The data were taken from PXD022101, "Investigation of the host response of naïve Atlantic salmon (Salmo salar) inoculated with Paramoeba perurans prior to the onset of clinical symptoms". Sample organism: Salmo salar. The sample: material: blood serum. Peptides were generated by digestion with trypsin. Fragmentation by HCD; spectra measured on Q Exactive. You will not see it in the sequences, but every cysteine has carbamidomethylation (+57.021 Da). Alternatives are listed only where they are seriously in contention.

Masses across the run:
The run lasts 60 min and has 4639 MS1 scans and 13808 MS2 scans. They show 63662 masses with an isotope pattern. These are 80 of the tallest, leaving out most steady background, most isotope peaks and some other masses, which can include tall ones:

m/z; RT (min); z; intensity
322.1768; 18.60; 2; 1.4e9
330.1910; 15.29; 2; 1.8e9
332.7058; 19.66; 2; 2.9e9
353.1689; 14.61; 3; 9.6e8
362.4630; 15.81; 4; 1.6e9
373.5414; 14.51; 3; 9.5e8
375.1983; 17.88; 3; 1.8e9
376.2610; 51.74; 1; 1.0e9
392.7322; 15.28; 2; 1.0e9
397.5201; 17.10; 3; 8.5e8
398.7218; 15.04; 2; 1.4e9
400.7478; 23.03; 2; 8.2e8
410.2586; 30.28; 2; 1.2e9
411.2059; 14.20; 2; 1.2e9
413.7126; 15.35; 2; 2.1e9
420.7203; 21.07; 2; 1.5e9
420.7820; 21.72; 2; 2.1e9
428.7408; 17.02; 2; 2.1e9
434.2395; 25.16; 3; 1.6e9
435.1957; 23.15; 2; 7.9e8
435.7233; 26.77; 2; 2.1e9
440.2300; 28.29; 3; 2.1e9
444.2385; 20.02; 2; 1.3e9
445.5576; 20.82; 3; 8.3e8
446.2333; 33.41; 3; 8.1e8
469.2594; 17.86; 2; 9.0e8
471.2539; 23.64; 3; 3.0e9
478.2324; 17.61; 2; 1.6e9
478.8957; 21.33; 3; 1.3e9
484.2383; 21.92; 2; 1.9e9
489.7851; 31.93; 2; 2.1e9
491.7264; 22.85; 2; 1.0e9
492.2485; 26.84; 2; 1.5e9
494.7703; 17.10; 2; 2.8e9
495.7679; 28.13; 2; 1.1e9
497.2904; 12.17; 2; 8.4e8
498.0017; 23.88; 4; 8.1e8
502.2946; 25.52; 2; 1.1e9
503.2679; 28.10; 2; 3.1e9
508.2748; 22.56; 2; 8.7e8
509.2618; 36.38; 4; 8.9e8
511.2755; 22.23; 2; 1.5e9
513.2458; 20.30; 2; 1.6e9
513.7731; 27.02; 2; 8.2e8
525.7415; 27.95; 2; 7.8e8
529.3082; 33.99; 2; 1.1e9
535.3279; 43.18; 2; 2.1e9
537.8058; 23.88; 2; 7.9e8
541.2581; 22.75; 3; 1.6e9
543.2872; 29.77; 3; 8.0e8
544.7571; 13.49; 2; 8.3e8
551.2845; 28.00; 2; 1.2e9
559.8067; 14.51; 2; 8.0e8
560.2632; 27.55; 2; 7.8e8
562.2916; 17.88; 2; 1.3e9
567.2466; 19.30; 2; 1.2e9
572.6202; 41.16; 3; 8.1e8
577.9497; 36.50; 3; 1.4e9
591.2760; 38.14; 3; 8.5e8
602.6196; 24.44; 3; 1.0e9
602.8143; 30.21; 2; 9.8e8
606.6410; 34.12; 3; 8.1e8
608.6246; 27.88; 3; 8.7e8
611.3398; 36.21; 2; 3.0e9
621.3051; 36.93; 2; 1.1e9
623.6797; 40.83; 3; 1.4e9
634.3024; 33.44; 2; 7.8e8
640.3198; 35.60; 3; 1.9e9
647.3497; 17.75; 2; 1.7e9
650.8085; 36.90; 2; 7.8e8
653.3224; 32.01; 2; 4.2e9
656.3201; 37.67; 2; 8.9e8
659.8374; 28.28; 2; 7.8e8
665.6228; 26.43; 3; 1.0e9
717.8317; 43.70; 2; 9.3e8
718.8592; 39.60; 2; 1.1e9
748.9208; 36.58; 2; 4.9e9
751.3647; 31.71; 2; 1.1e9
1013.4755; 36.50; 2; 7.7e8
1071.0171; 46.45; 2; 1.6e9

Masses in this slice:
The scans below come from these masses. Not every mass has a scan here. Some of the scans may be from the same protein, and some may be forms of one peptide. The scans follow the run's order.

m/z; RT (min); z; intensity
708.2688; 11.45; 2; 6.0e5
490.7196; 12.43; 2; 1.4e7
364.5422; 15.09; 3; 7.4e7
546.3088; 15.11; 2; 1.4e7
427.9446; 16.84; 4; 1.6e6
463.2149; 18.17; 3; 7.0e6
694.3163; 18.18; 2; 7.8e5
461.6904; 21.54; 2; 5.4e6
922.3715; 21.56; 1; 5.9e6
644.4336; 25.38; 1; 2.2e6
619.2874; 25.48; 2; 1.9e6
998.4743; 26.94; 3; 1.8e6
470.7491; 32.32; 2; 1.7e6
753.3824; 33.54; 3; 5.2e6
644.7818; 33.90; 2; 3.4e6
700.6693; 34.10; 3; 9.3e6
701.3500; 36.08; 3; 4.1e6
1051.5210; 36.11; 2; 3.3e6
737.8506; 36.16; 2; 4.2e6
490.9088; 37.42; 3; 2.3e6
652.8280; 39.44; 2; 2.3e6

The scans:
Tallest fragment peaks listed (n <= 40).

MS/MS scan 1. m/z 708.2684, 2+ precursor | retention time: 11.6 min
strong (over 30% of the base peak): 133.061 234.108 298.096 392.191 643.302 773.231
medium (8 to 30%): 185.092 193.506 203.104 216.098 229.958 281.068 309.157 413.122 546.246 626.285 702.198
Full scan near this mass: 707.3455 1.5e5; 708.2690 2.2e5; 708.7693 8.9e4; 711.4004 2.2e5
Best candidate: CHDCEAPPNTTN - very high
Source protein: Latexin (LXN, B5X2I6)
Annotation:
| m/z | ion |
|---|---|
| 133.061 | y1 |
| 234.108 | y2 |
| 546.246 | y5 |
| 643.302 | y6 |
| 298.096 | b2 |
| 413.122 | b3 |
| 702.198 | b5 |
| 773.231 | b6 |
| 216.098 | y2-H2O |
| 185.092 | int. TT-H2O |
| 203.104 | int. TT |
| 309.157 | int. PPN |

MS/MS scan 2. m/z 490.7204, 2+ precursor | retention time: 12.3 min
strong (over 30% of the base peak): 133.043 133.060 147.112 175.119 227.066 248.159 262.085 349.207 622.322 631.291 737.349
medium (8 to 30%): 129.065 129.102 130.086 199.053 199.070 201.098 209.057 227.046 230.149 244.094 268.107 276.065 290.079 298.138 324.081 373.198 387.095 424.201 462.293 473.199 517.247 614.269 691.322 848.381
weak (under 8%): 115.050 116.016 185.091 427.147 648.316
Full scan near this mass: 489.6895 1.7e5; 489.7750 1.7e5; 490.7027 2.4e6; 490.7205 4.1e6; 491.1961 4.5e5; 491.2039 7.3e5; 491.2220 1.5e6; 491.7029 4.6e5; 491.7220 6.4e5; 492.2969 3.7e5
Best candidate: DQDCLTTK - very high
Source protein: Uncharacterized protein si:ch1073-126c3.2 (si:ch1073-126c3.2, A0A1S3SDM0)
Annotation:
| m/z | ion |
|---|---|
| 147.112 | y1 |
| 248.159 | y2 |
| 349.207 | y3 |
| 462.293 | y4 |
| 622.322 | y5 |
| 737.349 | y6 |
| 244.094 | b2 |
| 129.102 | y1-H2O |
| 130.086 | y1-NH3 |
| 230.149 | y2-H2O |
| 848.381 | y7-NH3 |
| 424.201 | y7-H2O²⁺ |
| 227.066 | b2-NH3 |
| 133.043 | immonium C(cam) |

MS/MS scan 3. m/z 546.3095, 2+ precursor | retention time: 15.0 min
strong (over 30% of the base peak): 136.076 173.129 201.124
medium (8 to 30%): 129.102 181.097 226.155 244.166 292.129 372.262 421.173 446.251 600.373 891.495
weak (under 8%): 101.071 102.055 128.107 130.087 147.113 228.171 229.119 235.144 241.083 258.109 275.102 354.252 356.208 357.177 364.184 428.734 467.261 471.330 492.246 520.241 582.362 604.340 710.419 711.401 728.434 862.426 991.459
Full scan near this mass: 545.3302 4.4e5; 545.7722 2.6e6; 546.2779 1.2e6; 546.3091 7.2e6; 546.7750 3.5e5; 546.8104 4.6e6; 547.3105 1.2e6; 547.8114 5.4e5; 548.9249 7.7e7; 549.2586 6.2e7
Best candidate: TVYQEVKPK - very high
Source protein: Uncharacterized protein si:ch1073-126c3.2 (si:ch1073-126c3.2, A0A1S3SDM0)
Annotation:
| m/z | ion |
|---|---|
| 147.113 | y1 |
| 244.166 | y2 |
| 372.262 | y3 |
| 471.330 | y4 |
| 600.373 | y5 |
| 728.434 | y6 |
| 891.495 | y7 |
| 446.251 | y7²⁺ |
| 201.124 | b2 |
| 364.184 | b3 |
| 492.246 | b4 |
| 129.102 | y1-H2O |
| 130.087 | y1-NH3 |
| 226.155 | y2-H2O |
| 354.252 | y3-H2O |
| 582.362 | y5-H2O |
| 710.419 | y6-H2O |
| 711.401 | y6-NH3 |
| 356.208 | y6-NH3²⁺ |
| 173.129 | a2 |
| 228.171 | int. VK |
| 229.119 | int. EV |
| 258.109 | int. QE |
| 292.129 | int. YQ |
| 357.177 | int. QEV |
| 421.173 | int. YQE |
| 520.241 | int. VYQE |
| 101.071 | immonium Q |
| 102.055 | immonium E |
| 136.076 | immonium Y |

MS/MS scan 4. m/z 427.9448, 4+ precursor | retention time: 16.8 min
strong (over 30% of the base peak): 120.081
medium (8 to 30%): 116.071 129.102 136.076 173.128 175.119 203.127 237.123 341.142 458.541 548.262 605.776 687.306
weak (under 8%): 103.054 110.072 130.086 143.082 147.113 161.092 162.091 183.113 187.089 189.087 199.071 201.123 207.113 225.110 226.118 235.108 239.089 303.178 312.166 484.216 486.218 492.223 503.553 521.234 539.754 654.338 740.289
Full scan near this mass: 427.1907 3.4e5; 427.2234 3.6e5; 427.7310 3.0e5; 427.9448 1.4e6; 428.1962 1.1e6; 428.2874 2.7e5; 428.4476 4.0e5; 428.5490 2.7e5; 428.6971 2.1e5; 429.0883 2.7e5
Best candidate: FSTYDKDNDRYER - very high
Source protein: Fibrinogen-like protein 1 (fgl1, A0A1S3SVF8)
Annotation:
| m/z | ion |
|---|---|
| 175.119 | y1 |
| 312.166 | y4²⁺ |
| 484.216 | y7²⁺ |
| 548.262 | y8²⁺ |
| 605.776 | y9²⁺ |
| 687.306 | y10²⁺ |
| 458.541 | y10³⁺ |
| 492.223 | y11³⁺ |
| 521.234 | y12³⁺ |
| 235.108 | b2 |
| 225.110 | y3-H2O²⁺ |
| 539.754 | y8-NH3²⁺ |
| 207.113 | a2 |
| 161.092 | int. ST-CO |
| 189.087 | int. ST |
| 120.081 | immonium F |
| 136.076 | immonium Y |

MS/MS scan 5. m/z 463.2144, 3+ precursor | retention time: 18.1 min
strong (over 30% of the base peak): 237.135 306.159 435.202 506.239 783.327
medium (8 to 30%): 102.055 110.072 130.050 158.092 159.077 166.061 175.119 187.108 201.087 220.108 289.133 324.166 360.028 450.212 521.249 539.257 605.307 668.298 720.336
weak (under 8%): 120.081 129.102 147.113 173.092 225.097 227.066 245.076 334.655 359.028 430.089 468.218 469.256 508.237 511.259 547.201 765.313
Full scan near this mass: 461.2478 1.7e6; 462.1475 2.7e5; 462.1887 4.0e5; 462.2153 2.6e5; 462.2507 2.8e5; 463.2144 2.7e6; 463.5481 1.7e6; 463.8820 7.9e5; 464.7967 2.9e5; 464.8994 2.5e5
Best candidate: VHSGSAEDVAEMR - very high
Source protein: Latexin (LXN, B5X2I6)
Annotation:
| m/z | ion |
|---|---|
| 175.119 | y1 |
| 306.159 | y2 |
| 435.202 | y3 |
| 506.239 | y4 |
| 605.307 | y5 |
| 720.336 | y6 |
| 237.135 | b2 |
| 324.166 | b3 |
| 468.218 | b5 |
| 539.257 | b6 |
| 668.298 | b7 |
| 334.655 | b7²⁺ |
| 783.327 | b8 |
| 158.092 | y1-NH3 |
| 289.133 | y2-NH3 |
| 450.212 | b5-H2O |
| 521.249 | b6-H2O |
| 765.313 | b8-H2O |
| 511.259 | a6 |
| 159.077 | int. SA |
| 173.092 | int. AE-CO |
| 201.087 | int. AE |
| 225.097 | int. HS |
| 227.066 | int. ED-H2O |
| 245.076 | int. ED |
| 102.055 | immonium E |
| 110.072 | immonium H |

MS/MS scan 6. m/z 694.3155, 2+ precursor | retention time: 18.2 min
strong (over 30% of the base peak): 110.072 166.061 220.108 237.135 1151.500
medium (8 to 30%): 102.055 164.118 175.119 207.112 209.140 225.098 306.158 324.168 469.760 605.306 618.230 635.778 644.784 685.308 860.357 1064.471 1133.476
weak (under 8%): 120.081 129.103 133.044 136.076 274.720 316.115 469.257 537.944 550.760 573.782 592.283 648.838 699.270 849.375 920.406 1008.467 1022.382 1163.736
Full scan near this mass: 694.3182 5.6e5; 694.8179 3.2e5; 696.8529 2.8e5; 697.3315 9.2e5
The same neutral mass as scan 5, in a different charge state and at about the same time. Recurring here: that scan's b2, b3, y1, y2 and y5.
Best candidate: VHSGSAEDVAEMR - very high
Source protein: Latexin (LXN, B5X2I6)
Annotation:
| m/z | ion |
|---|---|
| 175.119 | y1 |
| 306.158 | y2 |
| 605.306 | y5 |
| 849.375 | y7 |
| 920.406 | y8 |
| 1064.471 | y10 |
| 1151.500 | y11 |
| 644.784 | y12²⁺ |
| 237.135 | b2 |
| 324.168 | b3 |
| 1133.476 | y11-H2O |
| 635.778 | y12-H2O²⁺ |
| 209.140 | a2 |
| 685.308 | prec-H2O²⁺ |
| 225.098 | int. HS |
| 316.115 | int. AED |
| 102.055 | immonium E |
| 110.072 | immonium H |

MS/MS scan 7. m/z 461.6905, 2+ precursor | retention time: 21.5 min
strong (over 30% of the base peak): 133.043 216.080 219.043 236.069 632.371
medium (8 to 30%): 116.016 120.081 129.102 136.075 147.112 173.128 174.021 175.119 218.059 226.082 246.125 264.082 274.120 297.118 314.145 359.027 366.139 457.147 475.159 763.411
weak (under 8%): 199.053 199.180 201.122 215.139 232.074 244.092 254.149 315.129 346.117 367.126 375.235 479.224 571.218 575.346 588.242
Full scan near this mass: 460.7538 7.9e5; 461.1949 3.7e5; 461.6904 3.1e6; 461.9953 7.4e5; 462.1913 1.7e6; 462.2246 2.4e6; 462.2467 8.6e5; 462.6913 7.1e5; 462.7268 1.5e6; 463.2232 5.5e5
Best candidate: ENACLVCG - very high
Source protein: Uncharacterized protein si:ch1073-126c3.2 (si:ch1073-126c3.2, A0A1S3SDM0)
Annotation:
| m/z | ion |
|---|---|
| 236.069 | y2 |
| 244.092 | b2 |
| 315.129 | b3 |
| 475.159 | b4 |
| 588.242 | b5 |
| 218.059 | y2-H2O |
| 226.082 | b2-H2O |
| 297.118 | b3-H2O |
| 457.147 | b4-H2O |
| 571.218 | b5-NH3 |
| 346.117 | int. NAC |
| 133.043 | immonium C(cam) |
Likely also present: CMGSLVTR (2+, m/z 462.23): y1 175.119, y3 375.235, y5 575.346, y6 632.371, y7 763.411

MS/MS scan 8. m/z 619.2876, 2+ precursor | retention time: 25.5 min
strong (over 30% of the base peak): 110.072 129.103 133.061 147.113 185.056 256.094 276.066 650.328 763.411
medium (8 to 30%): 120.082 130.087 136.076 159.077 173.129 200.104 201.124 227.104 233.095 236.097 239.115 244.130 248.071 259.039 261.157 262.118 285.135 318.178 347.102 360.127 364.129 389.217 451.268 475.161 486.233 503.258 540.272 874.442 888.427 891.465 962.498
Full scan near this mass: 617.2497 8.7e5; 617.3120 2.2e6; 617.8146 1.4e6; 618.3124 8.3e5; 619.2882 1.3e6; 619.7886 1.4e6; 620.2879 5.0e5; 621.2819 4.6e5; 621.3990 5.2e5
Best candidate: DCAQIFNAGNK - very high
Source protein: Fibrinogen-like protein 1 (fgl1, A0A1S3SVF8)
Annotation:
| m/z | ion |
|---|---|
| 147.113 | y1 |
| 261.157 | y2 |
| 318.178 | y3 |
| 389.217 | y4 |
| 503.258 | y5 |
| 650.328 | y6 |
| 763.411 | y7 |
| 891.465 | y8 |
| 962.498 | y9 |
| 276.066 | b2 |
| 347.102 | b3 |
| 475.161 | b4 |
| 129.103 | y1-H2O |
| 130.087 | y1-NH3 |
| 244.130 | y2-NH3 |
| 486.233 | y5-NH3 |
| 874.442 | y8-NH3 |
| 248.071 | a2 |
| 200.104 | int. AQ |
| 262.118 | int. FN |
| 120.082 | immonium F |

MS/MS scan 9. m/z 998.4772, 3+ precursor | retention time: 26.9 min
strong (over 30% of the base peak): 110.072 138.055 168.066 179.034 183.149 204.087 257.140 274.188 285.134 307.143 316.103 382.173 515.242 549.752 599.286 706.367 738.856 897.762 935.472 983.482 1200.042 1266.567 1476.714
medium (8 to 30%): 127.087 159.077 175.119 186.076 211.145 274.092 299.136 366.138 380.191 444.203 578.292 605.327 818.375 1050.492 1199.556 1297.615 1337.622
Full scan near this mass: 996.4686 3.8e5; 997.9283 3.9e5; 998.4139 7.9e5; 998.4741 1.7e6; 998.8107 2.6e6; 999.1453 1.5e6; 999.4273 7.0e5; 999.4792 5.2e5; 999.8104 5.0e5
Best candidate: TGSGPPVGSDQHPNSVPLSEDTQTTTEVR - high
Source protein: Latexin (LXN, B5X2I6)
Annotation:
| m/z | ion |
|---|---|
| 175.119 | y1 |
| 274.188 | y2 |
| 605.327 | y5 |
| 706.367 | y6 |
| 935.472 | y8 |
| 1050.492 | y9 |
| 1266.567 | y11 |
| 1476.714 | y13 |
| 738.856 | y13²⁺ |
| 1199.556 | y22²⁺ |
| 1297.615 | y24²⁺ |
| 159.077 | b2 |
| 1337.622 | y25-NH3²⁺ |
| 382.173 | b5-H2O |
| 578.292 | b7-H2O |
| 299.136 | int. PNS |
| 110.072 | immonium H |

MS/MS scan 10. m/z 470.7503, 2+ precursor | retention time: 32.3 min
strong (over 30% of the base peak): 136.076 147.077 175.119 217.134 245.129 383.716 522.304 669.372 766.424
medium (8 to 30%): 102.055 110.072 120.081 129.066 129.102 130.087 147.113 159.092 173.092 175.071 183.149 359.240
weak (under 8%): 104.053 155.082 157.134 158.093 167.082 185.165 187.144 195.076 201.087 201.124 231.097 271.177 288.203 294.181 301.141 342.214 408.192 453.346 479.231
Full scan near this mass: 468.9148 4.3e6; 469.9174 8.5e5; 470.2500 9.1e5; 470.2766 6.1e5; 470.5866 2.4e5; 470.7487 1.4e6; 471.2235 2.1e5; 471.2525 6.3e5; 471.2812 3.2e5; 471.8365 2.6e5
Best candidate: SSPFYALR - high
Source protein: Cartilage acidic protein 1 isoform X1 (LOC106591788, A0A1S3QEX0)
Annotation:
| m/z | ion |
|---|---|
| 175.119 | y1 |
| 288.203 | y2 |
| 359.240 | y3 |
| 522.304 | y4 |
| 669.372 | y5 |
| 766.424 | y6 |
| 383.716 | y6²⁺ |
| 175.071 | b2 |
| 158.093 | y1-NH3 |
| 271.177 | y2-NH3 |
| 342.214 | y3-NH3 |
| 147.077 | a2 |
| 217.134 | int. PF-CO |
| 245.129 | int. PF |
| 408.192 | int. PFY |
| 479.231 | int. PFYA |
| 120.081 | immonium F |
| 136.076 | immonium Y |

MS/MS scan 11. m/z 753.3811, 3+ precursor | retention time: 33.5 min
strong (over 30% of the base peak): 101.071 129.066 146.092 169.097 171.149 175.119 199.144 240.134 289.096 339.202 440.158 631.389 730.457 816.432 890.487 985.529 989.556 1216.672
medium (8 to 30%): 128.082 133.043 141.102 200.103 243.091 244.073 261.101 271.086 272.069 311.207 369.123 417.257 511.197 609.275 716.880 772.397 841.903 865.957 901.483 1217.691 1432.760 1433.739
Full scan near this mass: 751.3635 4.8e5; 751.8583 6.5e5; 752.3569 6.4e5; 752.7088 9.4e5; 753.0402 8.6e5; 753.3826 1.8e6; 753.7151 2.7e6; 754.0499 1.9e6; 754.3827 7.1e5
Best candidate: QCPAAVAQSEGGLVCVTINKR - very high
Source protein: Uncharacterized protein si:ch1073-126c3.2 (si:ch1073-126c3.2, A0A1S3SDM0)
Annotation:
| m/z | ion |
|---|---|
| 175.119 | y1 |
| 417.257 | y3 |
| 631.389 | y5 |
| 730.457 | y6 |
| 890.487 | y7 |
| 989.556 | y8 |
| 1216.672 | y11 |
| 1432.760 | y13 |
| 716.880 | y13²⁺ |
| 816.432 | y15²⁺ |
| 865.957 | y16²⁺ |
| 901.483 | y17²⁺ |
| 985.529 | y19²⁺ |
| 289.096 | b2 |
| 772.397 | y14-NH3²⁺ |
| 271.086 | b2-H2O |
| 272.069 | b2-NH3 |
| 369.123 | b3-NH3 |
| 440.158 | b4-NH3 |
| 511.197 | b5-NH3 |
| 101.071 | a1 |
| 261.101 | a2 |
| 141.102 | int. PA-CO |
| 169.097 | int. PA |
| 200.103 | int. AQ |
| 240.134 | int. PAA |
| 339.202 | int. PAAV |
| 133.043 | immonium C(cam) |

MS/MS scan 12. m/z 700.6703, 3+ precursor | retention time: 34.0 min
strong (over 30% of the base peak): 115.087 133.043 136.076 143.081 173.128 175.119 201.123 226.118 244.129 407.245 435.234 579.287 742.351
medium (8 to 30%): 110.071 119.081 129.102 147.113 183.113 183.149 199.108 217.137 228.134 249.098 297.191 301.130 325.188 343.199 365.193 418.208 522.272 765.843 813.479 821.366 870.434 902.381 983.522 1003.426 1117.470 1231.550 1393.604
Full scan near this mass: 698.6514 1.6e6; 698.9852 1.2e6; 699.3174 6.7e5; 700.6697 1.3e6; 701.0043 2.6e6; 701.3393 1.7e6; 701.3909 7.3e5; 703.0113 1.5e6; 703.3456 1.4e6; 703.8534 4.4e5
Best candidate: AATVVQHYLNTCYGSPYR - very high
Source protein: Latexin (LXN, B5X2I6)
Annotation:
| m/z | ion |
|---|---|
| 175.119 | y1 |
| 435.234 | y3 |
| 579.287 | y5 |
| 742.351 | y6 |
| 902.381 | y7 |
| 1003.426 | y8 |
| 1117.470 | y9 |
| 765.843 | y12²⁺ |
| 143.081 | b2 |
| 244.129 | b3 |
| 343.199 | b4 |
| 983.522 | b9 |
| 418.208 | y3-NH3 |
| 821.366 | y13-NH3²⁺ |
| 226.118 | b3-H2O |
| 325.188 | b4-H2O |
| 115.087 | a2 |
| 173.128 | int. TV-CO |
| 183.113 | int. TV-H2O |
| 201.123 | int. TV |
| 228.134 | int. VQ |
| 301.130 | int. HY |
| 365.193 | int. VQH |
| 110.071 | immonium H |
| 133.043 | immonium C(cam) |
| 136.076 | immonium Y |

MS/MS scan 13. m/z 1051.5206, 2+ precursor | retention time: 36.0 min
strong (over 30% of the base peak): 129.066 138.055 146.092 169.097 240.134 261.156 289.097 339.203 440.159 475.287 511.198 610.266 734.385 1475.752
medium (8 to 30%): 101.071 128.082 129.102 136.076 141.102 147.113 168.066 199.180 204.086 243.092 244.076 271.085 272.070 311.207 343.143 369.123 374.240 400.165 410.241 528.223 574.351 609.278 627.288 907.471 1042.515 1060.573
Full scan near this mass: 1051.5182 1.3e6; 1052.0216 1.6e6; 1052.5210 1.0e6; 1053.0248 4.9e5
Against scan 11, the neutral mass is about 156.09 Da lighter. Shared peaks include that scan's b2. Moved by the same mass: scan 11's y3 to 261.156 (y2 here), y5 to 475.287 (y4 here), y6 to 574.351 (y5 here), y7 to 734.385 (y6 here), y11 to 1060.573 (y10 here).
Best candidate: QCPAAVAQSEGGLVCVTINK - very high
Source protein: Uncharacterized protein si:ch1073-126c3.2 (si:ch1073-126c3.2, A0A1S3SDM0)
Annotation:
| m/z | ion |
|---|---|
| 147.113 | y1 |
| 261.156 | y2 |
| 374.240 | y3 |
| 475.287 | y4 |
| 574.351 | y5 |
| 734.385 | y6 |
| 1060.573 | y10 |
| 1475.752 | y14 |
| 907.471 | y18²⁺ |
| 289.097 | b2 |
| 528.223 | b5 |
| 627.288 | b6 |
| 129.102 | y1-H2O |
| 271.085 | b2-H2O |
| 272.070 | b2-NH3 |
| 369.123 | b3-NH3 |
| 440.159 | b4-NH3 |
| 511.198 | b5-NH3 |
| 609.278 | b6-H2O |
| 610.266 | b6-NH3 |
| 101.071 | a1 |
| 1042.515 | prec-H2O²⁺ |
| 141.102 | int. PA-CO |
| 169.097 | int. PA |
| 240.134 | int. PAA |
| 339.203 | int. PAAV |
| 400.165 | int. CPAA |
| 410.241 | int. PAAVA |

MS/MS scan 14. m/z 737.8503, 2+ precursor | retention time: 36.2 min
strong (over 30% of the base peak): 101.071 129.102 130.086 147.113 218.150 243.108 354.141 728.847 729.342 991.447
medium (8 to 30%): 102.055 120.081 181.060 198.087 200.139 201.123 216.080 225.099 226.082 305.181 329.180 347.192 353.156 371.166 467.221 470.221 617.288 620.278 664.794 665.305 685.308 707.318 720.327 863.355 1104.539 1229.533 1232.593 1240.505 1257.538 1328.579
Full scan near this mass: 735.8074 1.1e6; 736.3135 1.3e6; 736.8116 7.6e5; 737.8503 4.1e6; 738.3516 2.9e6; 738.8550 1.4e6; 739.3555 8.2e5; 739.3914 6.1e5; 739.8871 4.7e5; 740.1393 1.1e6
Best candidate: KNENPIEKHAEK with a calcium ion in place of two protons (+37.947 Da) (unlocalised) - very low; KNENPIEKHEAK with a calcium ion in place of two protons (+37.947 Da); the site is not settled - very low
Source protein: procollagen-proline 3-dioxygenase (LOC106583105, A0A1S3P445), if the peptide is right
Annotation, assuming the first:
| m/z | ion |
|---|---|
| 147.113 | y1 |
| 347.192 | y3 |
| 863.355 | b7 |
| 991.447 | b8 |
| 1328.579 | b11 |
| 664.794 | b11²⁺ |
| 129.102 | y1-H2O |
| 130.086 | y1-NH3 |
| 329.180 | y3-H2O |
| 467.221 | y4-NH3 |
| 728.847 | prec-H2O²⁺ |
| 729.342 | prec-NH3²⁺ |
| 102.055 | immonium E |

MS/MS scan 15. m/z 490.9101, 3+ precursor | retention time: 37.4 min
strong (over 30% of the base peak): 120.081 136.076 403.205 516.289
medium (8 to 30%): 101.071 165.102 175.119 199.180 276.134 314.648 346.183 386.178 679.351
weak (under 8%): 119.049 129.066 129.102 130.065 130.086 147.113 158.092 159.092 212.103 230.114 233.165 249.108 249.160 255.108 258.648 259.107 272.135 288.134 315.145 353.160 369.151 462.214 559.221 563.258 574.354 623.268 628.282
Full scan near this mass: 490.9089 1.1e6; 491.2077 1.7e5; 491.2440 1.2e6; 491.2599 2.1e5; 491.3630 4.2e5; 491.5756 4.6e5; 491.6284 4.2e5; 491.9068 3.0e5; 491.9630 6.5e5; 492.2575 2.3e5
Best candidate: FQWTTQYIGGNR - very high
Source protein: Uncharacterized protein si:ch1073-126c3.2 (si:ch1073-126c3.2, A0A1S3SDM0)
Annotation:
| m/z | ion |
|---|---|
| 175.119 | y1 |
| 346.183 | y3 |
| 403.205 | y4 |
| 516.289 | y5 |
| 258.648 | y5²⁺ |
| 679.351 | y6 |
| 276.134 | b2 |
| 462.214 | b3 |
| 563.258 | b4 |
| 158.092 | y1-NH3 |
| 272.135 | y2-NH3 |
| 386.178 | y4-NH3 |
| 259.107 | b2-NH3 |
| 212.103 | int. TQ-H2O |
| 230.114 | int. TQ |
| 288.134 | int. WT |
| 315.145 | int. QW |
| 101.071 | immonium Q |
| 120.081 | immonium F |
| 136.076 | immonium Y |
| 159.092 | immonium W |

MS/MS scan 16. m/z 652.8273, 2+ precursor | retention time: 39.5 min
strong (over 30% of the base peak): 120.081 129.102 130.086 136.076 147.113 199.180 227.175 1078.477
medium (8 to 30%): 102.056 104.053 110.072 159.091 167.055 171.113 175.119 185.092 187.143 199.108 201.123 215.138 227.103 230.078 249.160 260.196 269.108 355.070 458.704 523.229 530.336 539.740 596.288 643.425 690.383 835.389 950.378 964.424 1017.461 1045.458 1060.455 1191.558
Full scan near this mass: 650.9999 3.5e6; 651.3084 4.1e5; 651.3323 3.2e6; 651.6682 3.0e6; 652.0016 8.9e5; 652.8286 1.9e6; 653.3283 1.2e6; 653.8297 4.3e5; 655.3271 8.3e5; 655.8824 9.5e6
Best candidate: ILNEFYNELK and a sodium ion in place of a proton (+21.982 Da), position not fixed by the fragments - high
Source protein: Uncharacterized protein si:ch1073-126c3.2 (si:ch1073-126c3.2, A0A1S3SDM0)
Annotation:
| m/z | ion |
|---|---|
| 147.113 | y1 |
| 260.196 | y2 |
| 835.389 | y6 |
| 964.424 | y7 |
| 1078.477 | y8 |
| 539.740 | y8²⁺ |
| 1191.558 | y9 |
| 596.288 | y9²⁺ |
| 227.175 | b2 |
| 1045.458 | b8 |
| 129.102 | y1-H2O |
| 130.086 | y1-NH3 |
| 1060.455 | y8-H2O |
| 199.180 | a2 |
| 1017.461 | a8 |
| 102.056 | immonium E |
| 120.081 | immonium F |
| 136.076 | immonium Y |

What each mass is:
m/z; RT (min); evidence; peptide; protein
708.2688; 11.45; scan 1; CHDCEAPPNTTN; LXN
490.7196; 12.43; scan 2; DQDCLTTK; Uncharacterized protein si:ch1073-126c3.2 (A0A1S3SDM0)
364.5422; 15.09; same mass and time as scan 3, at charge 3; TVYQEVKPK; Uncharacterized protein si:ch1073-126c3.2 (A0A1S3SDM0)
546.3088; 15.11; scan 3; TVYQEVKPK; Uncharacterized protein si:ch1073-126c3.2 (A0A1S3SDM0)
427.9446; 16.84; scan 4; FSTYDKDNDRYER; fgl1
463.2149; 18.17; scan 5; VHSGSAEDVAEMR; LXN
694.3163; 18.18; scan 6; VHSGSAEDVAEMR; LXN
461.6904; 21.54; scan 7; ENACLVCG; Uncharacterized protein si:ch1073-126c3.2 (A0A1S3SDM0)
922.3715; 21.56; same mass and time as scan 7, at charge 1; ENACLVCG; Uncharacterized protein si:ch1073-126c3.2 (A0A1S3SDM0)
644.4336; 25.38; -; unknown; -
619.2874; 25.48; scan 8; DCAQIFNAGNK; fgl1
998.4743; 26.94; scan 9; TGSGPPVGSDQHPNSVPLSEDTQTTTEVR; LXN
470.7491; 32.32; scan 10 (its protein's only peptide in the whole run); SSPFYALR; Cartilage acidic protein 1 isoform X1 (A0A1S3QEX0) (rests on one peptide)
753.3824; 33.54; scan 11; QCPAAVAQSEGGLVCVTINKR; Uncharacterized protein si:ch1073-126c3.2 (A0A1S3SDM0)
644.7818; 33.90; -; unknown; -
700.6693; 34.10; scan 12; AATVVQHYLNTCYGSPYR; LXN
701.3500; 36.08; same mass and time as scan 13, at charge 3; QCPAAVAQSEGGLVCVTINK; Uncharacterized protein si:ch1073-126c3.2 (A0A1S3SDM0)
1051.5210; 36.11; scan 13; QCPAAVAQSEGGLVCVTINK; Uncharacterized protein si:ch1073-126c3.2 (A0A1S3SDM0)
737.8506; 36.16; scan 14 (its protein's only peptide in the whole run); KNENPIEKHAEK plus a calcium ion in place of two protons (+37.947 Da), site not determined (only a guess); procollagen-proline 3-dioxygenase (A0A1S3P445), if the peptide is right (rests on one peptide)
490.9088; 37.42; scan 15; FQWTTQYIGGNR; Uncharacterized protein si:ch1073-126c3.2 (A0A1S3SDM0)
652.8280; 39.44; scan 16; ILNEFYNELK plus a sodium ion in place of a proton (+21.982 Da), site not determined; Uncharacterized protein si:ch1073-126c3.2 (A0A1S3SDM0)

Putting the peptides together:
- Scans 1, 5, 6, 9 and 12: 4 peptides of Latexin (LXN, B5X2I6). These scans cover residues 25-53, 72-89, 96-108 and 275-286 of its 286 residues.
- Scans 2, 3, 7, 11, 13, 15 and 16: 7 peptides of Uncharacterized protein si:ch1073-126c3.2 (si:ch1073-126c3.2, A0A1S3SDM0). These scans cover residues 88-117, 148-159, 181-188, 197-206 and 213-220 of its 220 residues.
- Scans 4 and 8: 2 peptides of Fibrinogen-like protein 1 (fgl1, A0A1S3SVF8). These scans cover residues 79-89 and 231-243 of its 309 residues.